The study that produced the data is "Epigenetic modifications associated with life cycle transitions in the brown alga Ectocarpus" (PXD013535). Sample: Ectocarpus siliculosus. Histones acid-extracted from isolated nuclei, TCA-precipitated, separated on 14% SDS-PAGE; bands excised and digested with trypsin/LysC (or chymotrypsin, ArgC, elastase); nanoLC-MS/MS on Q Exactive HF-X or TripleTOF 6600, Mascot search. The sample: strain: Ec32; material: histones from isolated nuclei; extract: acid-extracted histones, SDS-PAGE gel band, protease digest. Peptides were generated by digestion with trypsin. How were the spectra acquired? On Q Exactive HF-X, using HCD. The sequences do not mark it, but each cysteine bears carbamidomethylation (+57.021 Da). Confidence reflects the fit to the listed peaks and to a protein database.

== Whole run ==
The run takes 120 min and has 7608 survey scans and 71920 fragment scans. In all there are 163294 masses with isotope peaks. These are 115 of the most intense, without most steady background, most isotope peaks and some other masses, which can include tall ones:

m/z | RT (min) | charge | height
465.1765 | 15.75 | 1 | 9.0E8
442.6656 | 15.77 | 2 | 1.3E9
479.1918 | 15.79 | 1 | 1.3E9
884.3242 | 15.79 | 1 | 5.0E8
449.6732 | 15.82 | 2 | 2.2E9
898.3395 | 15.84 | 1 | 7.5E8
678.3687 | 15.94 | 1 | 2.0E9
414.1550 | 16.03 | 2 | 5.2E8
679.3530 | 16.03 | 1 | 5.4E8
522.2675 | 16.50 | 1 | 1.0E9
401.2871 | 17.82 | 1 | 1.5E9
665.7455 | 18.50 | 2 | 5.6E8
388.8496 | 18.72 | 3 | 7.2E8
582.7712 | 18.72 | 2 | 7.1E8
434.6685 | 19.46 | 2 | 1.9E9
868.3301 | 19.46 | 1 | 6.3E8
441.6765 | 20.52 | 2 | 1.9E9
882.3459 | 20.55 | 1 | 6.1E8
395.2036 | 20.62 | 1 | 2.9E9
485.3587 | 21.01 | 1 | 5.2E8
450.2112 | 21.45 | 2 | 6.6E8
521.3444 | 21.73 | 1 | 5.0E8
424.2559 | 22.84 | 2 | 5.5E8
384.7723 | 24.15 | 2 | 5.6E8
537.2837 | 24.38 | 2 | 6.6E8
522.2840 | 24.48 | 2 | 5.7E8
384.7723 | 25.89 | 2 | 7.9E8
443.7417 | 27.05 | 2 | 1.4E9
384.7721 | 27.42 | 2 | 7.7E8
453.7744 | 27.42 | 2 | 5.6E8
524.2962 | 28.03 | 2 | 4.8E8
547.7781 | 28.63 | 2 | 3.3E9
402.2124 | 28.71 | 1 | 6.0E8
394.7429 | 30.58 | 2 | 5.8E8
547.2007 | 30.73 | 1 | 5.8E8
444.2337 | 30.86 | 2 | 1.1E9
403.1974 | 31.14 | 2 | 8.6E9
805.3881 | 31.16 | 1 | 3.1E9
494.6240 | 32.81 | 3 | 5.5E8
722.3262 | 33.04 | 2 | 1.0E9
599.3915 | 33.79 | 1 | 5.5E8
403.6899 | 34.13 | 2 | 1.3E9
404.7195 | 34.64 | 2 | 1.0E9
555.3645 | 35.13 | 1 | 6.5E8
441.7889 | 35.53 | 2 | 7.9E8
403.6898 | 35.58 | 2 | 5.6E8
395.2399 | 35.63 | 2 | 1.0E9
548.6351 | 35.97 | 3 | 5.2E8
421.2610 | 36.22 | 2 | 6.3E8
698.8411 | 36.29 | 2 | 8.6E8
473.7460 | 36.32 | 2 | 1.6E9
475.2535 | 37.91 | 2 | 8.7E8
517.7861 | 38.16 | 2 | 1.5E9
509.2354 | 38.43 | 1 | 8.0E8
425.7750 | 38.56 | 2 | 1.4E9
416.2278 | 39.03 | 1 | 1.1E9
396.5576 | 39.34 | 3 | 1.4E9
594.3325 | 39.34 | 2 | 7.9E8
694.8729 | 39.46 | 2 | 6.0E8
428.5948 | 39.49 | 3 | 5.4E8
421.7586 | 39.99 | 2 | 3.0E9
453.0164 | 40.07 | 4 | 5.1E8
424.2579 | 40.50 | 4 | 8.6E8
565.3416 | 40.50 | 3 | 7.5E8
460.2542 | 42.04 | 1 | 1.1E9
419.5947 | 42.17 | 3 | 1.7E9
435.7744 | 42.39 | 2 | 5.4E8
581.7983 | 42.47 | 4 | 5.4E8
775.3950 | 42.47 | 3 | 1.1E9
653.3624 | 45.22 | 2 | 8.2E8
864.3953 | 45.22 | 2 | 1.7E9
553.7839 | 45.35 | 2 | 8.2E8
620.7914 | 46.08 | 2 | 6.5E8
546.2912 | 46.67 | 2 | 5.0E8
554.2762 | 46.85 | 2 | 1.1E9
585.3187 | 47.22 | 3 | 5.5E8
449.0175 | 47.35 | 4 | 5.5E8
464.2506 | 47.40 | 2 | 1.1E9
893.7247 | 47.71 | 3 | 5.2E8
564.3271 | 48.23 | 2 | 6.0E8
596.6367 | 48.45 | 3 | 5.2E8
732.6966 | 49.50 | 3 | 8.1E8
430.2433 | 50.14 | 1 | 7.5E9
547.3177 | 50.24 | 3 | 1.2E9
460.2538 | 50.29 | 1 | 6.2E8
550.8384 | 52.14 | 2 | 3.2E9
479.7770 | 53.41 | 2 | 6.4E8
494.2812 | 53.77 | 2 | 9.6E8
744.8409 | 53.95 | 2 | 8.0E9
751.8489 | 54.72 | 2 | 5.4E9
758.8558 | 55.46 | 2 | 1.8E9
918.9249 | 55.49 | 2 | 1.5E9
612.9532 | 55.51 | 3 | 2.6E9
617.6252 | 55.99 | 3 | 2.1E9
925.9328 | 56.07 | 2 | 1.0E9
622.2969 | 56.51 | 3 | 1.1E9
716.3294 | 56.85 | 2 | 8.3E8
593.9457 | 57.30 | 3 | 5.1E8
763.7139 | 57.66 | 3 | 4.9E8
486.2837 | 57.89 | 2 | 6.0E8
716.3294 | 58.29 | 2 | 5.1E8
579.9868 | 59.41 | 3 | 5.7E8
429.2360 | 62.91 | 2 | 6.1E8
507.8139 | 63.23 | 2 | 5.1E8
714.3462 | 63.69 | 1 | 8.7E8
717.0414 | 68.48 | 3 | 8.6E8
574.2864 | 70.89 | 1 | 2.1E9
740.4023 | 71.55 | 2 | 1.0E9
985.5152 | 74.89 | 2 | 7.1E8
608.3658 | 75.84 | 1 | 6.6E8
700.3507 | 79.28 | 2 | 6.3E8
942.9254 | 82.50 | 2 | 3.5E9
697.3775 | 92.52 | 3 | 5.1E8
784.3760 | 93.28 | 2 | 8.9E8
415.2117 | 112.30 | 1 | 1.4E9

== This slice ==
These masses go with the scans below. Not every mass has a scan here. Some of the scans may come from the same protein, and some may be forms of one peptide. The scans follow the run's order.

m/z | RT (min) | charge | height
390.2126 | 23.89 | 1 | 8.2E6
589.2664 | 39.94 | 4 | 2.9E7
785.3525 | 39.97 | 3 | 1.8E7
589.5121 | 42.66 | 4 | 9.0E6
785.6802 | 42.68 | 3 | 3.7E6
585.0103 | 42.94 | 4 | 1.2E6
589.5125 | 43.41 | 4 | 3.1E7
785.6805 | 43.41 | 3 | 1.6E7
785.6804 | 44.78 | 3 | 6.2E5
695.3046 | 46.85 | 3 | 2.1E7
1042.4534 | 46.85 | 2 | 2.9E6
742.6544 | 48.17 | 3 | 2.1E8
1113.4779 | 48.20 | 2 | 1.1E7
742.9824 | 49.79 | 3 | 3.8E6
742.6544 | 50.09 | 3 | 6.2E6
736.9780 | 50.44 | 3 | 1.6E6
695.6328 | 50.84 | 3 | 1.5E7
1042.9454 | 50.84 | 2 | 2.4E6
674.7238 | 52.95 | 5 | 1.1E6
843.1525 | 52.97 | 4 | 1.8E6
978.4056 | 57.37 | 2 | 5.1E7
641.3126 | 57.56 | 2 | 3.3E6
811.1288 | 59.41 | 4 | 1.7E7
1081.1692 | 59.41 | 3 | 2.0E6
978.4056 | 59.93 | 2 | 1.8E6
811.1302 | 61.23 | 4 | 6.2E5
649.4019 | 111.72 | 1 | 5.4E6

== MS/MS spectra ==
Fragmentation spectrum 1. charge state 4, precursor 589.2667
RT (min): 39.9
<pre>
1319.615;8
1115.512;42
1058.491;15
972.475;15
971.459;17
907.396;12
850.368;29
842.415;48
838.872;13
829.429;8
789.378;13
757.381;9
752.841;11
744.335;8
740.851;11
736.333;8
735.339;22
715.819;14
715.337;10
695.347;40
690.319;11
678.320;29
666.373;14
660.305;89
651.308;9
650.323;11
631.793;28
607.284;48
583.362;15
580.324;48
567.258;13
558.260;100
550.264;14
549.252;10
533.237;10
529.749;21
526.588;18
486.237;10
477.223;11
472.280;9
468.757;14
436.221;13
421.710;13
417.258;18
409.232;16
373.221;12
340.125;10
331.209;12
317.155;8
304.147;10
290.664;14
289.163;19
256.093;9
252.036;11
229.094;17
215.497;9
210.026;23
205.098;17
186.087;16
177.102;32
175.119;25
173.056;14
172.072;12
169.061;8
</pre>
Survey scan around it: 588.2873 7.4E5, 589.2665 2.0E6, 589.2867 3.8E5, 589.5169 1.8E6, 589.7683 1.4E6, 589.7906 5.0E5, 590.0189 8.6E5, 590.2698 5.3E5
Top candidate: KSGYNGAGDGQGFGSEFDYKNR [almost certain]
Marked peaks: 175.119 -> y1 | 289.163 -> y2 | 417.258 -> y3 | 580.324 -> y4 | 290.664 -> y4++ | 695.347 -> y5 | 842.415 -> y6 | 421.710 -> y6++ | 971.459 -> y7 | 486.237 -> y7++ | 1058.491 -> y8 | 529.749 -> y8++ | 1115.512 -> y9 | 558.260 -> y9++ | 631.793 -> y10++ | 1319.615 -> y11 | 660.305 -> y11++ | 752.841 -> y13++ | 838.872 -> y15++ | 436.221 -> b4 | 550.264 -> b5 | 607.284 -> b6 | 304.147 -> b6++ | 678.320 -> b7 | 735.339 -> b8 | 850.368 -> b9 | 907.396 -> b10 | 477.223 -> y7-H2O++ | 549.252 -> y9-H2O++ | 651.308 -> y11-H2O++ | 715.337 -> y12-H2O++ | 715.819 -> y12-NH3++ | 744.335 -> y13-NH3++ | 533.237 -> b5-NH3 | 650.323 -> a7 | 172.072 -> NG internal | 173.056 -> GD internal | 177.102 -> GF-CO internal | 186.087 -> GQ internal | 205.098 -> GF internal

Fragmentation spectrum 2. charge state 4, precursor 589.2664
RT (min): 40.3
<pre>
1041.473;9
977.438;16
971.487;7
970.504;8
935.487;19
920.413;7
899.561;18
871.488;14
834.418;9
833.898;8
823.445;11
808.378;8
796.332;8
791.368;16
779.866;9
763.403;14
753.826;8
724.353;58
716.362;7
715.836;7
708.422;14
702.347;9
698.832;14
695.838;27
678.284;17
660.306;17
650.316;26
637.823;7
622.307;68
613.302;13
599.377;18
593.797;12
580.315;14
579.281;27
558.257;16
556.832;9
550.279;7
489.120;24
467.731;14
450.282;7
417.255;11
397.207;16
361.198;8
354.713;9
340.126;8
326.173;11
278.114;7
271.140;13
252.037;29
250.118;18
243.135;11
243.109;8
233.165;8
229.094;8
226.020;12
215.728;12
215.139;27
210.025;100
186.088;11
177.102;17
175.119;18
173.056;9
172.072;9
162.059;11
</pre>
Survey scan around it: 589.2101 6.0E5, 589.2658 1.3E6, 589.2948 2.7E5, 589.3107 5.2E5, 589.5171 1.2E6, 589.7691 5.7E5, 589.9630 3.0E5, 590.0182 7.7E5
The same neutral mass and time as scan 1, whose y3, y4, y9++ and y11++ are here too. So it is probably the same peptide, although on its own this scan gives no match.
Top candidate: none found

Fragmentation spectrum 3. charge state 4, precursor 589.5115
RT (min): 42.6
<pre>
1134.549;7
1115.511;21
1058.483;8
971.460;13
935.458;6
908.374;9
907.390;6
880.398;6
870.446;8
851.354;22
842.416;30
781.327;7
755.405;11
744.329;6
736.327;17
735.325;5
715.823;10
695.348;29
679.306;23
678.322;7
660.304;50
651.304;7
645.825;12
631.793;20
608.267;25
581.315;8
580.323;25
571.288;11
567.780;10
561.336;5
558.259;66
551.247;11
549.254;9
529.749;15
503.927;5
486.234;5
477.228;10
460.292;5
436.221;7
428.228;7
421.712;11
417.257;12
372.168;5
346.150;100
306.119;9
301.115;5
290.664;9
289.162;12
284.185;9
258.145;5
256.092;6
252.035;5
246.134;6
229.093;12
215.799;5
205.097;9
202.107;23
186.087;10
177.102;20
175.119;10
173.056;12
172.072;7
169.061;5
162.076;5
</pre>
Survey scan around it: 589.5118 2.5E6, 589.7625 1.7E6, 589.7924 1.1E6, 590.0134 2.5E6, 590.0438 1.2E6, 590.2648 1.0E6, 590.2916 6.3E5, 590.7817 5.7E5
Relative to scan 1, the neutral mass is about 0.98 Da heavier. Shared peaks include that scan's y7, y7++, y8, y8++, y9, y9++, y10++ and y11++. Moved by the same mass: that scan's b5 to 551.247, b6 to 608.267, b7 to 679.306, b8 to 736.327, b9 to 851.354.
Top candidate: KSGYN(deam)GAGDGQGFGSEFDYKNR [almost certain]
Marked peaks: 175.119 -> y1 | 289.162 -> y2 | 417.257 -> y3 | 580.323 -> y4 | 290.664 -> y4++ | 695.348 -> y5 | 842.416 -> y6 | 421.712 -> y6++ | 971.460 -> y7 | 486.234 -> y7++ | 1058.483 -> y8 | 529.749 -> y8++ | 1115.511 -> y9 | 558.259 -> y9++ | 631.793 -> y10++ | 660.304 -> y11++ | 436.221 -> b4 | 551.247 -> b5 | 608.267 -> b6 | 679.306 -> b7 | 736.327 -> b8 | 851.354 -> b9 | 908.374 -> b10 | 678.322 -> y5-NH3 | 477.228 -> y7-H2O++ | 549.254 -> y9-H2O++ | 651.304 -> y11-H2O++ | 715.823 -> y12-NH3++ | 744.329 -> y13-NH3++ | 173.056 -> N(deam)G internal | 177.102 -> GF-CO internal | 186.087 -> GQ internal | 205.097 -> GF internal | 301.115 -> DGQ internal

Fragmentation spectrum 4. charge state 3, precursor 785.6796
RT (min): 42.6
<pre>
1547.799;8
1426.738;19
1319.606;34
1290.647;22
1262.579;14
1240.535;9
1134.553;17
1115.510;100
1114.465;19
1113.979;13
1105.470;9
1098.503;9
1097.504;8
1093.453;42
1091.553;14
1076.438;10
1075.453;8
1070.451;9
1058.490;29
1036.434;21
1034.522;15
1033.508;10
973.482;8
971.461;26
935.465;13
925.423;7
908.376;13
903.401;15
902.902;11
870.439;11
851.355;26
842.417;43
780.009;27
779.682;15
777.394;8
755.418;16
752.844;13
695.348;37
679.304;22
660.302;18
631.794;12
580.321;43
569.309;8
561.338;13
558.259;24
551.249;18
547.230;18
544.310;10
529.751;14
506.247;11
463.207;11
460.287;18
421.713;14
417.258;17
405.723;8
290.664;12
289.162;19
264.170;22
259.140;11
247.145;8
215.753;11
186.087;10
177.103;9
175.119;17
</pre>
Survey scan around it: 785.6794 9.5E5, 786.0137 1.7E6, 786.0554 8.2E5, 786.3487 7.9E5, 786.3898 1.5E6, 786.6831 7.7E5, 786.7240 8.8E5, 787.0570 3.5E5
The same neutral mass as scan 3, at another charge and at about the same time. The peaks in common include that scan's y6++, y7, y8, y8++, y9, y9++, y10++ and y11++.
Top candidate: KSGYN(deam)GAGDGQGFGSEFDYKNR [highly likely]
Marked peaks: 175.119 -> y1 | 289.162 -> y2 | 417.258 -> y3 | 580.321 -> y4 | 290.664 -> y4++ | 695.348 -> y5 | 842.417 -> y6 | 421.713 -> y6++ | 971.461 -> y7 | 1058.490 -> y8 | 529.751 -> y8++ | 1115.510 -> y9 | 558.259 -> y9++ | 1262.579 -> y10 | 631.794 -> y10++ | 1319.606 -> y11 | 660.302 -> y11++ | 752.844 -> y13++ | 902.902 -> y17++ | 1070.451 -> y20++ | 1113.979 -> y21++ | 551.249 -> b5 | 679.304 -> b7 | 851.355 -> b9 | 908.376 -> b10 | 1036.434 -> b11 | 1093.453 -> b12 | 547.230 -> b12++ | 1240.535 -> b13 | 1097.504 -> y9-H2O | 1105.470 -> y21-NH3++ | 1075.453 -> b12-H2O | 1076.438 -> b12-NH3 | 779.682 -> prec-H2O+++ | 780.009 -> prec-NH3+++ | 186.087 -> GQ internal | 903.401 -> y17++ isotope | 1098.503 -> y9-H2O isotope

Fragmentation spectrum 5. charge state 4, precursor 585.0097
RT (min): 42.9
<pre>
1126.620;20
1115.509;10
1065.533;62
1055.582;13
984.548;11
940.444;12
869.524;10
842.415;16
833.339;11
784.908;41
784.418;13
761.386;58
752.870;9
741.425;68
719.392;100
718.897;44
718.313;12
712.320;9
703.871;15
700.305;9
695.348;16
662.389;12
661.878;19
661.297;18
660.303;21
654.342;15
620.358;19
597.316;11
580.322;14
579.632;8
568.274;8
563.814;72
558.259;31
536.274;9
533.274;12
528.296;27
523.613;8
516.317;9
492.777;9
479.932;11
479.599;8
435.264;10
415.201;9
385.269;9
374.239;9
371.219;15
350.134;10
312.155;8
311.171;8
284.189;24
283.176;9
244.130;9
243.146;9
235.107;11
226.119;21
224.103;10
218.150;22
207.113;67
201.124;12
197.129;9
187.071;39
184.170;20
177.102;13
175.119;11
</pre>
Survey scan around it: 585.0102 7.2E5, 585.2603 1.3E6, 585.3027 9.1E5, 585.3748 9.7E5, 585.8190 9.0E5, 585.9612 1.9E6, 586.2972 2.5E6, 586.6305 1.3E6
Top candidate: KSGYN(-nh3)GAGDGQGFGSEFDYKNR [less likely]
Marked peaks: 175.119 -> y1 | 580.322 -> y4 | 695.348 -> y5 | 842.415 -> y6 | 1115.509 -> y9 | 558.259 -> y9++ | 660.303 -> y11++ | 661.297 -> b7 | 718.313 -> b8 | 833.339 -> b9 | 700.305 -> b8-H2O

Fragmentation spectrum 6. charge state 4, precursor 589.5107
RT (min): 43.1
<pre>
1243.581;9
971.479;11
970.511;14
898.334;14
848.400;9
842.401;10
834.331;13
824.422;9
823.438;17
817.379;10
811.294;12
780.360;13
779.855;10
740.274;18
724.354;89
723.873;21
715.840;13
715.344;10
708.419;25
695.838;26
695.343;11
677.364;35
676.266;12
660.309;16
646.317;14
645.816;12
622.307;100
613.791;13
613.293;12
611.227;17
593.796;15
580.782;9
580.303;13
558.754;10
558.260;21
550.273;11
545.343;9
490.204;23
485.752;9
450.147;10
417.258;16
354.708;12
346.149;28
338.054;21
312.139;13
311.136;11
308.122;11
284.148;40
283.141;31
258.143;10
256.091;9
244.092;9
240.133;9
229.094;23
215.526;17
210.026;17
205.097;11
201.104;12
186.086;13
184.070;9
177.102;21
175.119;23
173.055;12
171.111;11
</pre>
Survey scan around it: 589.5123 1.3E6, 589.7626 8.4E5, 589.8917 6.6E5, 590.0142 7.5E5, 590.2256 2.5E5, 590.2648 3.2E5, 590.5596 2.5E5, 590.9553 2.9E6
Top candidate: unidentified

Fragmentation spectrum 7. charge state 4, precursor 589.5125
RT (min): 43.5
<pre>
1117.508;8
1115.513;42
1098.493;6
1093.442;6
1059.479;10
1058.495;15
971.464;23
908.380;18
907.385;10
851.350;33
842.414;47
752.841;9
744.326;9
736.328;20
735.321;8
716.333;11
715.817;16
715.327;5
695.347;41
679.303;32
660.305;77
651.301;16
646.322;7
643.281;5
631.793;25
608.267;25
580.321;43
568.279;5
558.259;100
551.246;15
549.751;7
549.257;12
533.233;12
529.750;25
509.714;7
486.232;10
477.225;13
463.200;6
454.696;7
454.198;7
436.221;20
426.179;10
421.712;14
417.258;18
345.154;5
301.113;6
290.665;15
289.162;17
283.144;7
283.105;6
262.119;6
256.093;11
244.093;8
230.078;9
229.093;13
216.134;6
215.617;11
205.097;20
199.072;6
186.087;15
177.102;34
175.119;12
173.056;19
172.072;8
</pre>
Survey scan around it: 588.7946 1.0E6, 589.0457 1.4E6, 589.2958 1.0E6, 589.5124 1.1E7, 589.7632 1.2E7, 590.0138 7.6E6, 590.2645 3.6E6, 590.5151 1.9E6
The same neutral mass as scan 4, at another charge. The peaks in common include scan 4's y7, y8, y8++, y9, y9++, y10++, y11++ and y13++.
Top candidate: KSGYN(deam)GAGDGQGFGSEFDYKNR [almost certain]
Marked peaks: 175.119 -> y1 | 289.162 -> y2 | 417.258 -> y3 | 580.321 -> y4 | 290.665 -> y4++ | 695.347 -> y5 | 842.414 -> y6 | 421.712 -> y6++ | 971.464 -> y7 | 486.232 -> y7++ | 1058.495 -> y8 | 529.750 -> y8++ | 1115.513 -> y9 | 558.259 -> y9++ | 631.793 -> y10++ | 660.305 -> y11++ | 752.841 -> y13++ | 216.134 -> b2 | 436.221 -> b4 | 551.246 -> b5 | 608.267 -> b6 | 679.303 -> b7 | 736.328 -> b8 | 851.350 -> b9 | 426.179 -> b9++ | 908.380 -> b10 | 454.696 -> b10++ | 1093.442 -> b12 | 477.225 -> y7-H2O++ | 1098.493 -> y9-NH3 | 549.257 -> y9-H2O++ | 549.751 -> y9-NH3++ | 651.301 -> y11-H2O++ | 715.327 -> y12-H2O++ | 715.817 -> y12-NH3++ | 744.326 -> y13-NH3++ | 533.233 -> b5-H2O | 509.714 -> b11-H2O++ | 173.056 -> N(deam)G internal | 177.102 -> GF-CO internal | 186.087 -> GQ internal | 205.097 -> GF internal | 230.078 -> GDG internal | 244.093 -> N(deam)GA internal | 262.119 -> GFG internal | 301.113 -> DGQ internal

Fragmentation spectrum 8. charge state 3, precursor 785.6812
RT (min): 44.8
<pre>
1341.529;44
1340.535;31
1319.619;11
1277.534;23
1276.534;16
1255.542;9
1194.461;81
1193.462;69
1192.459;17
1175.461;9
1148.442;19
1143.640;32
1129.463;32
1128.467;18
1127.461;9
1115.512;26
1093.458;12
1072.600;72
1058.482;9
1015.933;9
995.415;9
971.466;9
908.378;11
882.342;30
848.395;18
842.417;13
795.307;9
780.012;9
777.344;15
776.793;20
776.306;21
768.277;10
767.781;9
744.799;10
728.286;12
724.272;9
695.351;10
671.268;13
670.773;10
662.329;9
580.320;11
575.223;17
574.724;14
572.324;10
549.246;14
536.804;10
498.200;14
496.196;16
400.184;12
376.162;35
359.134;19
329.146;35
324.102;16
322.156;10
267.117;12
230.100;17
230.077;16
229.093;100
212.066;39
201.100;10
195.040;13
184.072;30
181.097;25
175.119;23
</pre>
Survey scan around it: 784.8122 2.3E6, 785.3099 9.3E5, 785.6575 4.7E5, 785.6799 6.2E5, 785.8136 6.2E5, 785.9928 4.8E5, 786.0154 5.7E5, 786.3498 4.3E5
Same neutral mass as scan 7, at another charge. Recurring here: scan 7's b12, y1, y4, y5, y6, y7, y8 and y9.
Top candidate: KSGYN(deam)GAGDGQGFGSEFDYKNR [more likely than not]
Marked peaks: 175.119 -> y1 | 580.320 -> y4 | 695.351 -> y5 | 842.417 -> y6 | 971.466 -> y7 | 1058.482 -> y8 | 1115.512 -> y9 | 1319.619 -> y11 | 908.378 -> b10 | 1093.458 -> b12 | 780.012 -> prec-NH3+++

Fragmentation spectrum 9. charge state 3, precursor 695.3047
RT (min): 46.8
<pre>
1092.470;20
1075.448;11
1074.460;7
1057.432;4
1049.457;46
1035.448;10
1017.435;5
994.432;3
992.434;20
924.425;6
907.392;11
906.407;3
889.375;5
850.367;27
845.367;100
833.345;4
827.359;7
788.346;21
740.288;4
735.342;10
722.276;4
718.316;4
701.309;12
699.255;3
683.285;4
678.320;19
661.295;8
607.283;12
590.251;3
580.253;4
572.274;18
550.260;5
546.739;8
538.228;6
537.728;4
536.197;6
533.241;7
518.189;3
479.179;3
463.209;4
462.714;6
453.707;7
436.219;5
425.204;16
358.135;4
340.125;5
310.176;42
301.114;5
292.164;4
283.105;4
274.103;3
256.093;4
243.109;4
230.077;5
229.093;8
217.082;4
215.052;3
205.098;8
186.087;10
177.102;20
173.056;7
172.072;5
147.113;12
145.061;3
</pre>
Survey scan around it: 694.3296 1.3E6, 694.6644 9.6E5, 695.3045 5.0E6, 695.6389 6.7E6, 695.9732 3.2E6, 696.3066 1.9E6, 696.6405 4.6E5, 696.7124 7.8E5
Compared with scan 1, this peptide measures about 270.15 Da lighter. The peaks in common include scan 1's b4, b5, b6, b7, b8, b9 and b10. Moved by the same mass: scan 1's y3 to 147.113 (y1 here), y4 to 310.176 (y2 here), y5 to 425.204 (y3 here), y6 to 572.274 (y4 here), y7 to 701.309 (y5 here).
Top candidate: KSGYNGAGDGQGFGSEFDYK [almost certain]
Marked peaks: 147.113 -> y1 | 310.176 -> y2 | 425.204 -> y3 | 572.274 -> y4 | 701.309 -> y5 | 788.346 -> y6 | 845.367 -> y7 | 992.434 -> y8 | 1049.457 -> y9 | 436.219 -> b4 | 550.260 -> b5 | 607.283 -> b6 | 678.320 -> b7 | 735.342 -> b8 | 850.367 -> b9 | 907.392 -> b10 | 1035.448 -> b11 | 1092.470 -> b12 | 546.739 -> b12++ | 292.164 -> y2-H2O | 827.359 -> y7-H2O | 580.253 -> y10-H2O++ | 533.241 -> b5-NH3 | 590.251 -> b6-NH3 | 661.295 -> b7-NH3 | 718.316 -> b8-NH3 | 833.345 -> b9-NH3 | 889.375 -> b10-H2O | 1017.435 -> b11-H2O | 1074.460 -> b12-H2O | 1075.448 -> b12-NH3 | 537.728 -> b12-H2O++ | 538.228 -> b12-NH3++ | 145.061 -> SG internal | 172.072 -> NG internal | 173.056 -> GD internal | 177.102 -> GF-CO internal | 186.087 -> GQ internal | 205.098 -> GF internal | 217.082 -> SE internal | 230.077 -> GDG internal | 243.109 -> NGA internal | 256.093 -> GSE-H2O internal | 274.103 -> GSE internal | 301.114 -> DGQ internal | 358.135 -> GDGQ internal | 479.179 -> SEFD internal

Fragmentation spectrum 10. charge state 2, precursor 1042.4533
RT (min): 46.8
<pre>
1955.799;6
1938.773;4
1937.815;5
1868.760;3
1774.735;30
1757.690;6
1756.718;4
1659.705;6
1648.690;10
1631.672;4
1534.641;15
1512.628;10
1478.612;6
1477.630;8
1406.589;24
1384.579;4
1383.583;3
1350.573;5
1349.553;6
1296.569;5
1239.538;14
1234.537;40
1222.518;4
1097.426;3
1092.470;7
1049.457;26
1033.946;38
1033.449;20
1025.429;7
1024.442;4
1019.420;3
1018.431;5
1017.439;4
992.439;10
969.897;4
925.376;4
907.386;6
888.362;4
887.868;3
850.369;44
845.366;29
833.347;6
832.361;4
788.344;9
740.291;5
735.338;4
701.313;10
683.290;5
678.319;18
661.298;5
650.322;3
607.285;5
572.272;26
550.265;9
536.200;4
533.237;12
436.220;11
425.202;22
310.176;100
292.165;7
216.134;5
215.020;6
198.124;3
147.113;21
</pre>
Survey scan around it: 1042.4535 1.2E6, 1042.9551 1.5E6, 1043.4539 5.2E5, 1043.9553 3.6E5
Same neutral mass as scan 9, at another charge and at about the same time. Recurring here: scan 9's y2, y3, y4, y5, y6, y7, y8 and y9.
Top candidate: KSGYNGAGDGQGFGSEFDYK [almost certain]
Marked peaks: 147.113 -> y1 | 310.176 -> y2 | 425.202 -> y3 | 572.272 -> y4 | 701.313 -> y5 | 788.344 -> y6 | 845.366 -> y7 | 992.439 -> y8 | 1049.457 -> y9 | 1234.537 -> y11 | 1349.553 -> y12 | 1406.589 -> y13 | 1477.630 -> y14 | 1534.641 -> y15 | 1648.690 -> y16 | 1868.760 -> y18 | 1955.799 -> y19 | 216.134 -> b2 | 436.220 -> b4 | 550.265 -> b5 | 607.285 -> b6 | 678.319 -> b7 | 735.338 -> b8 | 850.369 -> b9 | 907.386 -> b10 | 1092.470 -> b12 | 1239.538 -> b13 | 1296.569 -> b14 | 1383.583 -> b15 | 1512.628 -> b16 | 1659.705 -> b17 | 1774.735 -> b18 | 887.868 -> b18++ | 1937.815 -> b19 | 292.165 -> y2-H2O | 1631.672 -> y16-NH3 | 1938.773 -> y19-NH3 | 969.897 -> y19-NH3++ | 198.124 -> b2-H2O | 533.237 -> b5-NH3 | 661.298 -> b7-NH3 | 832.361 -> b9-H2O | 833.347 -> b9-NH3 | 1017.439 -> b11-H2O | 1018.431 -> b11-NH3 | 1222.518 -> b13-NH3 | 1756.718 -> b18-H2O | 1757.690 -> b18-NH3 | 650.322 -> a7 | 1033.449 -> prec-H2O++ | 1033.946 -> prec-NH3++ | 888.362 -> b18++ isotope | 1384.579 -> b15 isotope

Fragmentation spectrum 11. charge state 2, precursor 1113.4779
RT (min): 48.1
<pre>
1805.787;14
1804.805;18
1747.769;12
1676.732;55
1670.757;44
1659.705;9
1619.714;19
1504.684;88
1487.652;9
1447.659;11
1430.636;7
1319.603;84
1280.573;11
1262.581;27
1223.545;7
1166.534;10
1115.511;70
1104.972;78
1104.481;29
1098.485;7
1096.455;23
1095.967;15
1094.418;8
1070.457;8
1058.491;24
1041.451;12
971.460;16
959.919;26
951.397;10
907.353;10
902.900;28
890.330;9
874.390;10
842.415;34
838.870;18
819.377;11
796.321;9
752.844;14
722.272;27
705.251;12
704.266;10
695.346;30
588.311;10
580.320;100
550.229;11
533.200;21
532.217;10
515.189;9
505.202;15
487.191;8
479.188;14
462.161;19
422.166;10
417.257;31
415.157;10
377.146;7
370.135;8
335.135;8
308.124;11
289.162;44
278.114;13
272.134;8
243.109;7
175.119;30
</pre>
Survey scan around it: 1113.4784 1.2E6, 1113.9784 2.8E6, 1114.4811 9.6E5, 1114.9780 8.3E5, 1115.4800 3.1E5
Compared with scan 1, the neutral mass is about 128.10 Da lighter. The peaks in common include that scan's y5, y6, y7, y8, y9, y11, y13++ and y15++. Moved by the same mass: that scan's b4 to 308.124 (b3 here), b5 to 422.166 (b4 here), b6 to 479.188 (b5 here), b7 to 550.229 (b6 here), b9 to 722.272 (b8 here).
Top candidate: SGYNGAGDGQGFGSEFDYKNR [almost certain]
Marked peaks: 175.119 -> y1 | 289.162 -> y2 | 417.257 -> y3 | 580.320 -> y4 | 695.346 -> y5 | 842.415 -> y6 | 971.460 -> y7 | 1058.491 -> y8 | 1115.511 -> y9 | 1262.581 -> y10 | 1319.603 -> y11 | 1447.659 -> y12 | 1504.684 -> y13 | 752.844 -> y13++ | 1619.714 -> y14 | 1676.732 -> y15 | 838.870 -> y15++ | 1747.769 -> y16 | 874.390 -> y16++ | 902.900 -> y17++ | 959.919 -> y18++ | 1041.451 -> y19++ | 308.124 -> b3 | 422.166 -> b4 | 479.188 -> b5 | 550.229 -> b6 | 722.272 -> b8 | 907.353 -> b10 | 272.134 -> y2-NH3 | 1098.485 -> y9-NH3 | 1430.636 -> y12-NH3 | 1487.652 -> y13-NH3 | 1659.705 -> y15-NH3 | 951.397 -> y18-NH3++ | 462.161 -> b5-NH3 | 532.217 -> b6-H2O | 533.200 -> b6-NH3 | 704.266 -> b8-H2O | 705.251 -> b8-NH3 | 890.330 -> b10-NH3 | 1094.418 -> b12-NH3 | 1104.481 -> prec-H2O++ | 1104.972 -> prec-NH3++ | 243.109 -> NGA internal | 278.114 -> YN internal | 335.135 -> GYN internal

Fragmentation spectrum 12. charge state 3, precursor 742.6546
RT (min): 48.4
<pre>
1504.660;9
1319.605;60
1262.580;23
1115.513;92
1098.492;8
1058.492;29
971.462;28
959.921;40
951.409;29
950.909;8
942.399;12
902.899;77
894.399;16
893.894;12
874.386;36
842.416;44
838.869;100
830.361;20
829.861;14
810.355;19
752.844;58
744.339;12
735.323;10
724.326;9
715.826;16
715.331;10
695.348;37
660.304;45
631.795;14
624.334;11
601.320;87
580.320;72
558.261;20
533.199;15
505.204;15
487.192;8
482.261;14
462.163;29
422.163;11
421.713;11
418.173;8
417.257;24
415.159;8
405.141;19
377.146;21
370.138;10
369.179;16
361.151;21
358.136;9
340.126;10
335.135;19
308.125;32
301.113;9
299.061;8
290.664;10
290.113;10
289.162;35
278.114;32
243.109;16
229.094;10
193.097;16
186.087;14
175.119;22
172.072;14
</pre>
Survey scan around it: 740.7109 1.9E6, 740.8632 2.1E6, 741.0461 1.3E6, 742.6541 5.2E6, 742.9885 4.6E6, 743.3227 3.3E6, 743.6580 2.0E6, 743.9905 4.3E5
The same neutral mass as scan 11, in a different charge state and at about the same time. Shared peaks include scan 11's y9, y10, y11, y13++, y15++, y16++, y17++ and y18++.
Top candidate: SGYNGAGDGQGFGSEFDYKNR [almost certain]
Marked peaks: 175.119 -> y1 | 289.162 -> y2 | 417.257 -> y3 | 580.320 -> y4 | 290.664 -> y4++ | 695.348 -> y5 | 842.416 -> y6 | 421.713 -> y6++ | 971.462 -> y7 | 1058.492 -> y8 | 1115.513 -> y9 | 558.261 -> y9++ | 1262.580 -> y10 | 631.795 -> y10++ | 1319.605 -> y11 | 660.304 -> y11++ | 752.844 -> y13++ | 810.355 -> y14++ | 838.869 -> y15++ | 874.386 -> y16++ | 902.899 -> y17++ | 959.921 -> y18++ | 308.125 -> b3 | 422.163 -> b4 | 1098.492 -> y9-NH3 | 715.331 -> y12-H2O++ | 715.826 -> y12-NH3++ | 744.339 -> y13-NH3++ | 829.861 -> y15-H2O++ | 830.361 -> y15-NH3++ | 893.894 -> y17-H2O++ | 950.909 -> y18-H2O++ | 951.409 -> y18-NH3++ | 290.113 -> b3-H2O | 405.141 -> b4-NH3 | 462.163 -> b5-NH3 | 533.199 -> b6-NH3 | 172.072 -> NG internal | 186.087 -> GQ internal | 243.109 -> NGA internal | 278.114 -> YN internal | 301.113 -> DGQ internal | 335.135 -> GYN internal | 358.136 -> GDGQ internal | 894.399 -> y17-H2O++ isotope

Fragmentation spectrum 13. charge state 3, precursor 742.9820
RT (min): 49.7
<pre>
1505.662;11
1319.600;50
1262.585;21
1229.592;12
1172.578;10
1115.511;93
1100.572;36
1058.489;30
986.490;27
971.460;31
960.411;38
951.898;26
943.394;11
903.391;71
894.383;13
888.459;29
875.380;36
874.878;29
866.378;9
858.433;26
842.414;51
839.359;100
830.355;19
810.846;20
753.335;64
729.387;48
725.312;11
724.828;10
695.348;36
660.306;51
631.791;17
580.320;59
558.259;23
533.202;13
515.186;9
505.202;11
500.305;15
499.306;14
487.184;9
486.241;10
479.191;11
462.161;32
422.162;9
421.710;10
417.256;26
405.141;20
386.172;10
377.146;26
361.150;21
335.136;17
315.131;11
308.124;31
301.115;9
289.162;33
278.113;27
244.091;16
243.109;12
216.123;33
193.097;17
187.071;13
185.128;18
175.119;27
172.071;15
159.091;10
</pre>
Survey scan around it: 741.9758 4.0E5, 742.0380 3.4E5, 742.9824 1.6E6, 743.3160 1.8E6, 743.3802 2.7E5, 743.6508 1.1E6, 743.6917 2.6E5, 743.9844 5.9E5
Against scan 12, the neutral mass is about 0.98 Da heavier. Shared peaks include scan 12's y7, y8, y9, y9++, y10, y10++, y11 and y11++. Shifted by that mass, divided by the ion's charge: scan 12's y13++ to 753.335, y14++ to 810.846, y15++ to 839.359, y16++ to 874.878, y17++ to 903.391.
Top candidate: SGYNGAGDGQ(deam)GFGSEFDYKNR [almost certain]
Marked peaks: 175.119 -> y1 | 289.162 -> y2 | 417.256 -> y3 | 580.320 -> y4 | 695.348 -> y5 | 842.414 -> y6 | 421.710 -> y6++ | 971.460 -> y7 | 1058.489 -> y8 | 1115.511 -> y9 | 558.259 -> y9++ | 1262.585 -> y10 | 631.791 -> y10++ | 1319.600 -> y11 | 660.306 -> y11++ | 724.828 -> y12++ | 1505.662 -> y13 | 753.335 -> y13++ | 810.846 -> y14++ | 839.359 -> y15++ | 874.878 -> y16++ | 903.391 -> y17++ | 960.411 -> y18++ | 308.124 -> b3 | 479.191 -> b5 | 830.355 -> y15-H2O++ | 894.383 -> y17-H2O++ | 951.898 -> y18-NH3++ | 405.141 -> b4-NH3 | 462.161 -> b5-NH3 | 533.202 -> b6-NH3 | 172.071 -> NG internal | 187.071 -> GQ(deam) internal | 243.109 -> NGA internal | 244.091 -> AGD internal | 278.113 -> YN internal | 301.115 -> GAGD internal | 335.136 -> GYN internal | 875.380 -> y16++ isotope

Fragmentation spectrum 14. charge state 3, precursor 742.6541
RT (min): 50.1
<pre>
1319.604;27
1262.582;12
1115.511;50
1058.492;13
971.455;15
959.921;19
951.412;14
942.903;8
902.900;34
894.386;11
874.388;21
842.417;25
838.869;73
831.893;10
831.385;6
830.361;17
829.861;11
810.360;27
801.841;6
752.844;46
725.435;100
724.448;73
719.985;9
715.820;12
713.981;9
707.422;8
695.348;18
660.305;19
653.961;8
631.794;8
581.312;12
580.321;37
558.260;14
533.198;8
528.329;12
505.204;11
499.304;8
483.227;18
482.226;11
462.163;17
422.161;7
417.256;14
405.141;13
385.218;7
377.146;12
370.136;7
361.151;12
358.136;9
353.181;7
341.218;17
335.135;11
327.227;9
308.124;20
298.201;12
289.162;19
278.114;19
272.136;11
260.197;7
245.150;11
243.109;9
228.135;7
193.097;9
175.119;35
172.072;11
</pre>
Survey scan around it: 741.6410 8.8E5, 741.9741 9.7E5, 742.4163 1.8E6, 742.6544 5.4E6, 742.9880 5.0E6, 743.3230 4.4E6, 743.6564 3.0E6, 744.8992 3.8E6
Same neutral mass as scan 11, in a different charge state, but 2 min later. Shared peaks include that scan's y9, y10, y11, y13++, y15++, y16++, y17++ and y18++.
Top candidate: SGYNGAGDGQGFGSEFDYKNR [almost certain]
Marked peaks: 175.119 -> y1 | 289.162 -> y2 | 417.256 -> y3 | 580.321 -> y4 | 695.348 -> y5 | 842.417 -> y6 | 971.455 -> y7 | 1058.492 -> y8 | 1115.511 -> y9 | 558.260 -> y9++ | 1262.582 -> y10 | 631.794 -> y10++ | 1319.604 -> y11 | 660.305 -> y11++ | 752.844 -> y13++ | 810.360 -> y14++ | 838.869 -> y15++ | 874.388 -> y16++ | 902.900 -> y17++ | 959.921 -> y18++ | 308.124 -> b3 | 272.136 -> y2-NH3 | 715.820 -> y12-NH3++ | 801.841 -> y14-NH3++ | 829.861 -> y15-H2O++ | 830.361 -> y15-NH3++ | 894.386 -> y17-NH3++ | 951.412 -> y18-NH3++ | 405.141 -> b4-NH3 | 462.163 -> b5-NH3 | 533.198 -> b6-NH3 | 172.072 -> NG internal | 243.109 -> NGA internal | 278.114 -> YN internal | 335.135 -> GYN internal | 358.136 -> GDGQ internal

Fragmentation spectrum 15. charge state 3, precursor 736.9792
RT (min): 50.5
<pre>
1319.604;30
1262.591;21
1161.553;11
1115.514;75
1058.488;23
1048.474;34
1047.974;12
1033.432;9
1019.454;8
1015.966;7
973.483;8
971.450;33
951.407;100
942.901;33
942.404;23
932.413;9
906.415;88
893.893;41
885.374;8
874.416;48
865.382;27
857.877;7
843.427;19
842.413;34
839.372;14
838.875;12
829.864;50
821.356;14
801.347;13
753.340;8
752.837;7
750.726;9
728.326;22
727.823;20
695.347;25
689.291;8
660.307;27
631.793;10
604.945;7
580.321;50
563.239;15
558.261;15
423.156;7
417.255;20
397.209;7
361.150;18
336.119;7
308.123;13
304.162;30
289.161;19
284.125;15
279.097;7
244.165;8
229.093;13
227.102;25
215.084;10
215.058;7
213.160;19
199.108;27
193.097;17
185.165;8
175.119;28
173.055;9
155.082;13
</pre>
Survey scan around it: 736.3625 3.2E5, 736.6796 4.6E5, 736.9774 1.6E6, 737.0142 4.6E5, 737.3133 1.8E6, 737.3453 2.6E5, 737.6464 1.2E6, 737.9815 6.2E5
Against scan 14, this peptide measures about 17.02 Da lighter. Recurring here: scan 14's y9, y9++, y10, y10++, y11, y11++, y13++ and y15++. Moved by the same mass, divided by the ion's charge: that scan's y18++ to 951.407.
Top candidate: SGYN(-nh3)GAGDGQGFGSEFDYKNR [more likely than not]
Marked peaks: 175.119 -> y1 | 289.161 -> y2 | 417.255 -> y3 | 580.321 -> y4 | 695.347 -> y5 | 842.413 -> y6 | 971.450 -> y7 | 1058.488 -> y8 | 1115.514 -> y9 | 558.261 -> y9++ | 1262.591 -> y10 | 631.793 -> y10++ | 1319.604 -> y11 | 660.307 -> y11++ | 752.837 -> y13++ | 838.875 -> y15++ | 951.407 -> y18++ | 308.123 -> b3 | 801.347 -> y14-H2O++ | 829.864 -> y15-H2O++ | 865.382 -> y16-H2O++ | 893.893 -> y17-H2O++ | 942.404 -> y18-H2O++ | 942.901 -> y18-NH3++ | 173.055 -> GD internal | 279.097 -> DY internal | 753.340 -> y13++ isotope | 839.372 -> y15++ isotope

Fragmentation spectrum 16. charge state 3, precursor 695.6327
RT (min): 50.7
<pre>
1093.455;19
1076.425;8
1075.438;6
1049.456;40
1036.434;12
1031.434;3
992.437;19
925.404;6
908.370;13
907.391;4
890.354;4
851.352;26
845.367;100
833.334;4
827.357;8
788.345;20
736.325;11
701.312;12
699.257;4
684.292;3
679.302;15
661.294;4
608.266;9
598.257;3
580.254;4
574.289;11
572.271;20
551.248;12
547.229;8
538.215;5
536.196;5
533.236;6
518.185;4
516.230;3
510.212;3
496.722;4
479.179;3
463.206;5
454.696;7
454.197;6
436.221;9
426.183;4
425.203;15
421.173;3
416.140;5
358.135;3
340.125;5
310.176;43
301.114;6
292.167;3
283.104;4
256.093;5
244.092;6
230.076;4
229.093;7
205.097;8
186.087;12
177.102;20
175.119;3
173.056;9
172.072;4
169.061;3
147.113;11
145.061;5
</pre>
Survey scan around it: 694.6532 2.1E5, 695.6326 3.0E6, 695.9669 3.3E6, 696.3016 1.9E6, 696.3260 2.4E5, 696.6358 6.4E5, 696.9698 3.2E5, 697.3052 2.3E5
Compared with scan 9, this peptide measures about 0.98 Da heavier. The peaks in common include scan 9's y2, y3, y4, y5, y6, y7, y8 and y9. Moved by the same mass: scan 9's b5 to 551.248, b6 to 608.266, b7 to 679.302, b8 to 736.325, b9 to 851.352.
Top candidate: KSGYN(deam)GAGDGQGFGSEFDYK [almost certain]
Marked peaks: 147.113 -> y1 | 310.176 -> y2 | 425.203 -> y3 | 572.271 -> y4 | 701.312 -> y5 | 788.345 -> y6 | 845.367 -> y7 | 992.437 -> y8 | 496.722 -> y8++ | 1049.456 -> y9 | 436.221 -> b4 | 551.248 -> b5 | 608.266 -> b6 | 679.302 -> b7 | 736.325 -> b8 | 851.352 -> b9 | 426.183 -> b9++ | 908.370 -> b10 | 1036.434 -> b11 | 1093.455 -> b12 | 547.229 -> b12++ | 292.167 -> y2-H2O | 684.292 -> y5-NH3 | 827.357 -> y7-H2O | 516.230 -> y9-H2O++ | 580.254 -> y10-H2O++ | 533.236 -> b5-H2O | 661.294 -> b7-H2O | 833.334 -> b9-H2O | 510.212 -> b11-NH3++ | 1075.438 -> b12-H2O | 1076.425 -> b12-NH3 | 145.061 -> SG internal | 173.056 -> N(deam)G internal | 177.102 -> GF-CO internal | 186.087 -> GQ internal | 205.097 -> GF internal | 230.076 -> GDG internal | 244.092 -> N(deam)GA internal | 301.114 -> DGQ internal | 358.135 -> GDGQ internal | 421.173 -> FGSE internal | 479.179 -> SEFD internal

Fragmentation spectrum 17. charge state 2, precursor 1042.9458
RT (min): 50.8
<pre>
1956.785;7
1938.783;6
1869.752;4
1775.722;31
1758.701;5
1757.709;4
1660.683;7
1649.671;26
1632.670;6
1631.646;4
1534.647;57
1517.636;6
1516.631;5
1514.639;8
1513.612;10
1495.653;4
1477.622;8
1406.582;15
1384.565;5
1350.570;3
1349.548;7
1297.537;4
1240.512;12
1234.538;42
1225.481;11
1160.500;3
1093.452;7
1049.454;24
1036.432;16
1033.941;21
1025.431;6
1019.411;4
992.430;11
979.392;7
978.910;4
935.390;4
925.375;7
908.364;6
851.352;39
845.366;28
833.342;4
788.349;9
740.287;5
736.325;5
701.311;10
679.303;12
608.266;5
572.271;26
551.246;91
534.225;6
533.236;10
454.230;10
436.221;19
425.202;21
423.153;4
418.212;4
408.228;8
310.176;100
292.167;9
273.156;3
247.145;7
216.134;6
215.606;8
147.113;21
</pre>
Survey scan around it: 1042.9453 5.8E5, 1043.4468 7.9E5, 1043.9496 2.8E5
The same neutral mass as scan 16, in a different charge state and at about the same time. Shared peaks include that scan's y2, y3, y4, y5, y6, y7, y8 and y9.
Top candidate: KSGYN(deam)GAGDGQGFGSEFDYK [almost certain]
Marked peaks: 147.113 -> y1 | 310.176 -> y2 | 425.202 -> y3 | 572.271 -> y4 | 701.311 -> y5 | 788.349 -> y6 | 845.366 -> y7 | 992.430 -> y8 | 1049.454 -> y9 | 1234.538 -> y11 | 1349.548 -> y12 | 1406.582 -> y13 | 1477.622 -> y14 | 1534.647 -> y15 | 1649.671 -> y16 | 1869.752 -> y18 | 935.390 -> y18++ | 1956.785 -> y19 | 216.134 -> b2 | 273.156 -> b3 | 436.221 -> b4 | 551.246 -> b5 | 608.266 -> b6 | 679.303 -> b7 | 736.325 -> b8 | 851.352 -> b9 | 908.364 -> b10 | 1036.432 -> b11 | 1093.452 -> b12 | 1240.512 -> b13 | 1297.537 -> b14 | 1384.565 -> b15 | 1513.612 -> b16 | 1660.683 -> b17 | 1775.722 -> b18 | 1938.783 -> b19 | 292.167 -> y2-H2O | 1160.500 -> y10-NH3 | 1516.631 -> y15-H2O | 1631.646 -> y16-H2O | 418.212 -> b4-H2O | 533.236 -> b5-H2O | 534.225 -> b5-NH3 | 833.342 -> b9-H2O | 1019.411 -> b11-NH3 | 1757.709 -> b18-H2O | 1758.701 -> b18-NH3 | 1033.941 -> prec-H2O++ | 423.153 -> SGYN(deam) internal | 1517.636 -> y15-H2O isotope

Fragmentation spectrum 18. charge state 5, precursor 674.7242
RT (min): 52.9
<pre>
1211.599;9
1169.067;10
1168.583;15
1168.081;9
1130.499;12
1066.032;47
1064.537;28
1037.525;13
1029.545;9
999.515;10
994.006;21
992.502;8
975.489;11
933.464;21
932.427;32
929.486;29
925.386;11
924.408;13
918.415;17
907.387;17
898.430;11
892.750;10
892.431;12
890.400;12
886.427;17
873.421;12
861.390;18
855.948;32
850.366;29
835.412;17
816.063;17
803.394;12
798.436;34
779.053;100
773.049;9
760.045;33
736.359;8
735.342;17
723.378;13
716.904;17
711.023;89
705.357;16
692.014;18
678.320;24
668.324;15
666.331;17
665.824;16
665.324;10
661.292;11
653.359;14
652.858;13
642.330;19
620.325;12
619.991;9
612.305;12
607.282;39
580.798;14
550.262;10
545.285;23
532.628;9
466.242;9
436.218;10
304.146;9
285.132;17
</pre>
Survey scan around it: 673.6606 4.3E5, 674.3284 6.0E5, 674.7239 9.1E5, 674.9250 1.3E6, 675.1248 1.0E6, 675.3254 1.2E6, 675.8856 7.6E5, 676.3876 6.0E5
Against scan 1, this peptide measures about 1015.55 Da heavier. Shared peaks include scan 1's b4, b5, b6, b6++, b7, b8, b9 and b10. Moved by the same mass, divided by the ion's charge: scan 1's y4++ to 798.436 (y13++ here), y6++ to 929.486 (y15++ here), y7++ to 994.006 (y16++ here), y8++ to 1037.525 (y17++ here), y9++ to 1066.032 (y18++ here).
Top candidate: KSGYNGAGDGQGFGSEFDYKNRTPLGTVYQR [almost certain]
Marked peaks: 466.242 -> y3 | 723.378 -> y6 | 652.858 -> y11++ | 716.904 -> y12++ | 798.436 -> y13++ | 532.628 -> y13+++ | 855.948 -> y14++ | 929.486 -> y15++ | 619.991 -> y15+++ | 994.006 -> y16++ | 1037.525 -> y17++ | 692.014 -> y17+++ | 1066.032 -> y18++ | 711.023 -> y18+++ | 760.045 -> y19+++ | 1168.081 -> y20++ | 779.053 -> y20+++ | 436.218 -> b4 | 550.262 -> b5 | 607.282 -> b6 | 304.146 -> b6++ | 678.320 -> b7 | 735.342 -> b8 | 850.366 -> b9 | 907.387 -> b10 | 661.292 -> b7-NH3 | 620.325 -> y15+++ isotope | 653.359 -> y11++ isotope | 1168.583 -> y20++ isotope

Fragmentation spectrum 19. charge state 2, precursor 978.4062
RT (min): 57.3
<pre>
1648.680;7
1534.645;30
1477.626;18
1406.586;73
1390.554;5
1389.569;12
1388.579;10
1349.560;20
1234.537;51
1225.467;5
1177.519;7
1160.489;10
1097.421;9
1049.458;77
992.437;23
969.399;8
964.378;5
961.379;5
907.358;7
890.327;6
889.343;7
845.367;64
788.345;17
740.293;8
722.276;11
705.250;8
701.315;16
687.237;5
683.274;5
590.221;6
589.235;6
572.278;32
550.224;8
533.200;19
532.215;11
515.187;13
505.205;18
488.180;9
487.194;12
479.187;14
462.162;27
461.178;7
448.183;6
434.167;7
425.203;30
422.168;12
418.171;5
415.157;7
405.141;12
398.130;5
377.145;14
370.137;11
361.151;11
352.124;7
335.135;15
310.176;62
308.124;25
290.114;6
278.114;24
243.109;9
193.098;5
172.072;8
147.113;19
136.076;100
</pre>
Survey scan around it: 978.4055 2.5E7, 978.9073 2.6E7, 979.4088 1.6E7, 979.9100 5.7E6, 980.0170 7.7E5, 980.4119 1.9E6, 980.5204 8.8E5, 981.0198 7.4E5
Against scan 10, the neutral mass is about 128.09 Da lighter. Shared peaks include scan 10's y8, y9, y11, y12, y13, y14, y15 and y16. Moved by the same mass: scan 10's b4 to 308.124 (b3 here), b5 to 422.168 (b4 here), b6 to 479.187 (b5 here), b7 to 550.224 (b6 here), b9 to 722.276 (b8 here).
Top candidate: SGYNGAGDGQGFGSEFDYK [almost certain]
Marked peaks: 147.113 -> y1 | 310.176 -> y2 | 425.203 -> y3 | 701.315 -> y5 | 788.345 -> y6 | 845.367 -> y7 | 992.437 -> y8 | 1049.458 -> y9 | 1177.519 -> y10 | 1234.537 -> y11 | 1349.560 -> y12 | 1406.586 -> y13 | 1477.626 -> y14 | 1534.645 -> y15 | 1648.680 -> y16 | 308.124 -> b3 | 422.168 -> b4 | 479.187 -> b5 | 550.224 -> b6 | 722.276 -> b8 | 907.358 -> b10 | 964.378 -> b11 | 1160.489 -> y10-NH3 | 1388.579 -> y13-H2O | 1389.569 -> y13-NH3 | 290.114 -> b3-H2O | 405.141 -> b4-NH3 | 461.178 -> b5-H2O | 462.162 -> b5-NH3 | 532.215 -> b6-H2O | 533.200 -> b6-NH3 | 589.235 -> b7-H2O | 590.221 -> b7-NH3 | 705.250 -> b8-NH3 | 889.343 -> b10-H2O | 890.327 -> b10-NH3 | 969.399 -> prec-H2O++ | 172.072 -> NG internal | 243.109 -> NGA internal | 278.114 -> YN internal | 335.135 -> GYN internal | 136.076 -> imm(Y)

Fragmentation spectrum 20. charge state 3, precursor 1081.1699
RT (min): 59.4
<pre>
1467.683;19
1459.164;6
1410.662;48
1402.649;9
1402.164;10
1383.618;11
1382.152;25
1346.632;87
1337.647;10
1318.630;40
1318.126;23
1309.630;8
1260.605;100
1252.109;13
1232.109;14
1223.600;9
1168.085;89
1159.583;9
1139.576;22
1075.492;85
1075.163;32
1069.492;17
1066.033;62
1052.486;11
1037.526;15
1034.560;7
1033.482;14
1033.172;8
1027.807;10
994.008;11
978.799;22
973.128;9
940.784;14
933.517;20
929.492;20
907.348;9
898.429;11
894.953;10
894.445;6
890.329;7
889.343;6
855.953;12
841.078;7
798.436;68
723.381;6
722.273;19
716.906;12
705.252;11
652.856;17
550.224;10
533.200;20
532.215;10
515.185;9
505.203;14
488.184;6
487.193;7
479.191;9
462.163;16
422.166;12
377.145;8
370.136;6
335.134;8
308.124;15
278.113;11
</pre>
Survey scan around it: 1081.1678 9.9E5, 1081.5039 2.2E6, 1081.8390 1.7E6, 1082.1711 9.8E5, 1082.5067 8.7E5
Compared with scan 18, the neutral mass is about 128.10 Da lighter. Recurring here: scan 18's y12++, y13++, y14++, y15++, y16++, y17++, y18++ and y20++. Shifted by that mass: that scan's b4 to 308.124 (b3 here), b5 to 422.166 (b4 here), b6 to 479.191 (b5 here), b7 to 550.224 (b6 here), b9 to 722.273 (b8 here).
Top candidate: SGYNGAGDGQGFGSEFDYKNRTPLGTVYQR [almost certain]
Marked peaks: 723.381 -> y6 | 933.517 -> y8 | 1034.560 -> y9 | 652.856 -> y11++ | 716.906 -> y12++ | 798.436 -> y13++ | 855.953 -> y14++ | 929.492 -> y15++ | 994.008 -> y16++ | 1037.526 -> y17++ | 1066.033 -> y18++ | 1139.576 -> y19++ | 1168.085 -> y20++ | 1232.109 -> y21++ | 1260.605 -> y22++ | 1318.126 -> y23++ | 1346.632 -> y24++ | 1382.152 -> y25++ | 1410.662 -> y26++ | 1467.683 -> y27++ | 978.799 -> y27+++ | 308.124 -> b3 | 422.166 -> b4 | 479.191 -> b5 | 550.224 -> b6 | 722.273 -> b8 | 907.348 -> b10 | 1159.583 -> y20-NH3++ | 1223.600 -> y21-NH3++ | 1252.109 -> y22-NH3++ | 1309.630 -> y23-NH3++ | 1337.647 -> y24-H2O++ | 1402.164 -> y26-NH3++ | 1459.164 -> y27-NH3++ | 462.163 -> b5-NH3 | 532.215 -> b6-H2O | 533.200 -> b6-NH3 | 705.252 -> b8-NH3 | 889.343 -> b10-H2O | 890.329 -> b10-NH3 | 1075.163 -> prec-H2O+++ | 1075.492 -> prec-NH3+++ | 278.113 -> YN internal | 335.134 -> GYN internal | 1318.630 -> y23++ isotope

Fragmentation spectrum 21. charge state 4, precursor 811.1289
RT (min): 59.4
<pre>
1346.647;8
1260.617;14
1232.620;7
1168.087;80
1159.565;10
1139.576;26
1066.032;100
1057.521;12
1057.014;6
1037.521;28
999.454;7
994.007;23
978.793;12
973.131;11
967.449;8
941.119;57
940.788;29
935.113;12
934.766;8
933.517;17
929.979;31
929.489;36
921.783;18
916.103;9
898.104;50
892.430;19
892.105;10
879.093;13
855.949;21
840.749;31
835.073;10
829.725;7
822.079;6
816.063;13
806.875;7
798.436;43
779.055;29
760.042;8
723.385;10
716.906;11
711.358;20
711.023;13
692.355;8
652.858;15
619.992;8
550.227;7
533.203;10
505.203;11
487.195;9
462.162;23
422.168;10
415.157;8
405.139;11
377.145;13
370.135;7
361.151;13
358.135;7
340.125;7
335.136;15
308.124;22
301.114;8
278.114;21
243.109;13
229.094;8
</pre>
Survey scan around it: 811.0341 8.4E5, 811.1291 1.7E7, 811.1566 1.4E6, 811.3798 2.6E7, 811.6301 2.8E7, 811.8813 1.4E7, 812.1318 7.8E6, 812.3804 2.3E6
The same neutral mass as scan 20, in a different charge state and at about the same time. Recurring here: scan 20's y16++, y17++, y18++, y19++, y20++, y22++, y24++ and y27+++.
Top candidate: SGYNGAGDGQGFGSEFDYKNRTPLGTVYQR [almost certain]
Marked peaks: 723.385 -> y6 | 933.517 -> y8 | 652.858 -> y11++ | 716.906 -> y12++ | 798.436 -> y13++ | 855.949 -> y14++ | 929.489 -> y15++ | 619.992 -> y15+++ | 994.007 -> y16++ | 1037.521 -> y17++ | 1066.032 -> y18++ | 711.023 -> y18+++ | 1139.576 -> y19++ | 760.042 -> y19+++ | 1168.087 -> y20++ | 779.055 -> y20+++ | 1260.617 -> y22++ | 840.749 -> y22+++ | 879.093 -> y23+++ | 1346.647 -> y24++ | 898.104 -> y24+++ | 921.783 -> y25+++ | 940.788 -> y26+++ | 978.793 -> y27+++ | 308.124 -> b3 | 422.168 -> b4 | 550.227 -> b6 | 1057.521 -> y18-NH3++ | 1159.565 -> y20-NH3++ | 405.139 -> b4-NH3 | 462.162 -> b5-NH3 | 533.203 -> b6-NH3 | 806.875 -> prec-NH3++++ | 243.109 -> NGA internal | 278.114 -> YN internal | 301.114 -> DGQ internal | 335.136 -> GYN internal | 358.135 -> GDGQ internal | 711.358 -> y18+++ isotope | 941.119 -> y26+++ isotope

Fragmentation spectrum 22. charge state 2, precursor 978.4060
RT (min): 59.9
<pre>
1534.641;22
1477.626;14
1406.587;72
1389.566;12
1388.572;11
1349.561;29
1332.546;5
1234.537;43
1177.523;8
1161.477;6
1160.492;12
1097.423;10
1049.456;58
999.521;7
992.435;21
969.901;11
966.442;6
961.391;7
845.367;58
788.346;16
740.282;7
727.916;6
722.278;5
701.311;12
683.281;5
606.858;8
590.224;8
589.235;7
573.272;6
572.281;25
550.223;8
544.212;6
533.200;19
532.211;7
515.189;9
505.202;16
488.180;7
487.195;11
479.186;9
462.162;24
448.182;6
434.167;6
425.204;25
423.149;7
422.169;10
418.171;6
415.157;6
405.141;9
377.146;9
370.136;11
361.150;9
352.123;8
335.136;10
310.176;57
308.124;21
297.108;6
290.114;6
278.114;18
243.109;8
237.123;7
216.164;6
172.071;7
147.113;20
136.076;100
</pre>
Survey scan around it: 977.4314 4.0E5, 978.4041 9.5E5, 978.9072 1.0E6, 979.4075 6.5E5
Same precursor as scan 19, but 3 min later. The peaks in common include that scan's y8, y9, y10, y11, y12, y13, y14 and y15.
Top candidate: SGYNGAGDGQGFGSEFDYK [almost certain]
Marked peaks: 147.113 -> y1 | 310.176 -> y2 | 425.204 -> y3 | 701.311 -> y5 | 788.346 -> y6 | 845.367 -> y7 | 992.435 -> y8 | 1049.456 -> y9 | 1177.523 -> y10 | 1234.537 -> y11 | 1349.561 -> y12 | 1406.587 -> y13 | 1477.626 -> y14 | 1534.641 -> y15 | 308.124 -> b3 | 422.169 -> b4 | 479.186 -> b5 | 550.223 -> b6 | 722.278 -> b8 | 1160.492 -> y10-NH3 | 1332.546 -> y12-NH3 | 1388.572 -> y13-H2O | 1389.566 -> y13-NH3 | 290.114 -> b3-H2O | 405.141 -> b4-NH3 | 462.162 -> b5-NH3 | 532.211 -> b6-H2O | 533.200 -> b6-NH3 | 589.235 -> b7-H2O | 590.224 -> b7-NH3 | 969.901 -> prec-NH3++ | 172.071 -> NG internal | 243.109 -> NGA internal | 278.114 -> YN internal | 335.136 -> GYN internal | 136.076 -> imm(Y)

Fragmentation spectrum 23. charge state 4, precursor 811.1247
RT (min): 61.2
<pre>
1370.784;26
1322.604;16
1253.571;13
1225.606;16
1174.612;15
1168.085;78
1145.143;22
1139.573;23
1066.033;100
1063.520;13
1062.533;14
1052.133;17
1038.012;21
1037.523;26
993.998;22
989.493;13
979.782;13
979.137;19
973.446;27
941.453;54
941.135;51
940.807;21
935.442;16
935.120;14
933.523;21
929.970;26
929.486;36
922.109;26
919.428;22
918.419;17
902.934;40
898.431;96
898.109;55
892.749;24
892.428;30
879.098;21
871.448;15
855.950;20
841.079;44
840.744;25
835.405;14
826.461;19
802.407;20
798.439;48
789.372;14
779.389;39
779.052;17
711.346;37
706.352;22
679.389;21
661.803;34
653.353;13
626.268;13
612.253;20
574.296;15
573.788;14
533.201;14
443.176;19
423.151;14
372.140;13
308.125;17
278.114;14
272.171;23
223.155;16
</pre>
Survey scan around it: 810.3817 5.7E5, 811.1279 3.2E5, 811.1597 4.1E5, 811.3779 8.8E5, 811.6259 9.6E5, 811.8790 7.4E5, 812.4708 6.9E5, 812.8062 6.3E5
The same precursor as scan 21, but 2 min later. Recurring here: that scan's y17++, y18++, y19++, y20++, y20+++, y22+++, y23+++ and y24+++.
Top candidate: SGYNGAGDGQGFGSEFDYKNRTPLGTVYQR [highly likely]
Marked peaks: 933.523 -> y8 | 798.439 -> y13++ | 855.950 -> y14++ | 929.486 -> y15++ | 993.998 -> y16++ | 1037.523 -> y17++ | 1066.033 -> y18++ | 1139.573 -> y19++ | 1168.085 -> y20++ | 779.052 -> y20+++ | 840.744 -> y22+++ | 879.098 -> y23+++ | 898.109 -> y24+++ | 789.372 -> y29++++ | 308.125 -> b3 | 706.352 -> y6-NH3 | 533.201 -> b6-NH3 | 779.389 -> y20+++ isotope | 841.079 -> y22+++ isotope

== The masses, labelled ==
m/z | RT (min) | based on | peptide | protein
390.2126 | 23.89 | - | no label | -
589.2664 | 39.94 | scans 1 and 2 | KSGYNGAGDGQGFGSEFDYKNR | Imm downregulated 23 (D7G7Q2)
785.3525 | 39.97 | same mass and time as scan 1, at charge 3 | KSGYNGAGDGQGFGSEFDYKNR | Imm downregulated 23 (D7G7Q2)
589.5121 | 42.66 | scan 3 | KSGYN(deam)GAGDGQGFGSEFDYKNR | Imm downregulated 23 (D7G7Q2)
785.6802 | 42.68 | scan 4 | KSGYN(deam)GAGDGQGFGSEFDYKNR | Imm downregulated 23 (D7G7Q2)
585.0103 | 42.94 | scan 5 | KSGYN(-nh3)GAGDGQGFGSEFDYKNR (only a guess) | Imm downregulated 23 (D7G7Q2), if the peptide is right
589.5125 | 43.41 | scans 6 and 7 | KSGYN(deam)GAGDGQGFGSEFDYKNR | Imm downregulated 23 (D7G7Q2)
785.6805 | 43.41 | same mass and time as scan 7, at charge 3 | KSGYN(deam)GAGDGQGFGSEFDYKNR | Imm downregulated 23 (D7G7Q2)
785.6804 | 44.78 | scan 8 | KSGYN(deam)GAGDGQGFGSEFDYKNR (uncertain) | Imm downregulated 23 (D7G7Q2), if the peptide is right
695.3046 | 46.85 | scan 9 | KSGYNGAGDGQGFGSEFDYK | Imm downregulated 23 (D7G7Q2)
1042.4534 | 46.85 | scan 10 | KSGYNGAGDGQGFGSEFDYK | Imm downregulated 23 (D7G7Q2)
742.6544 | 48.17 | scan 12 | SGYNGAGDGQGFGSEFDYKNR | Imm downregulated 23 (D7G7Q2)
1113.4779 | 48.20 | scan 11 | SGYNGAGDGQGFGSEFDYKNR | Imm downregulated 23 (D7G7Q2)
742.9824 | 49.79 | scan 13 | SGYNGAGDGQ(deam)GFGSEFDYKNR | Imm downregulated 23 (D7G7Q2)
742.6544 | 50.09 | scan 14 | SGYNGAGDGQGFGSEFDYKNR | Imm downregulated 23 (D7G7Q2)
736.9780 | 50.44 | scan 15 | SGYN(-nh3)GAGDGQGFGSEFDYKNR (uncertain) | Imm downregulated 23 (D7G7Q2), if the peptide is right
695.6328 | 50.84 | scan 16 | KSGYN(deam)GAGDGQGFGSEFDYK | Imm downregulated 23 (D7G7Q2)
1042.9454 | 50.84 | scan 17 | KSGYN(deam)GAGDGQGFGSEFDYK | Imm downregulated 23 (D7G7Q2)
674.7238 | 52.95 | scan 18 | KSGYNGAGDGQGFGSEFDYKNRTPLGTVYQR | Imm downregulated 23 (D7G7Q2)
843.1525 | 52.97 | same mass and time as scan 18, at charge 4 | KSGYNGAGDGQGFGSEFDYKNRTPLGTVYQR | Imm downregulated 23 (D7G7Q2)
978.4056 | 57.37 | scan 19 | SGYNGAGDGQGFGSEFDYK | Imm downregulated 23 (D7G7Q2)
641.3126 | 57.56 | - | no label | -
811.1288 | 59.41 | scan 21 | SGYNGAGDGQGFGSEFDYKNRTPLGTVYQR | Imm downregulated 23 (D7G7Q2)
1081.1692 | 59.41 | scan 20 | SGYNGAGDGQGFGSEFDYKNRTPLGTVYQR | Imm downregulated 23 (D7G7Q2)
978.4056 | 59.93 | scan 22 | SGYNGAGDGQGFGSEFDYK | Imm downregulated 23 (D7G7Q2)
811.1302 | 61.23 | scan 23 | SGYNGAGDGQGFGSEFDYKNRTPLGTVYQR | Imm downregulated 23 (D7G7Q2)
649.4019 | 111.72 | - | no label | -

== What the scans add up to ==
- Scans 1, 3, 4, 7, 9, 10, 11, 12, 13, 14, 16, 17, 18, 19, 20, 21, 22 and 23: 6 peptides of Imm downregulated 23 (Esi_0085_0010, D7G7Q2). These scans cover residues 162-192 of its 192 residues. Scans 5, 8 and 15 may belong here too.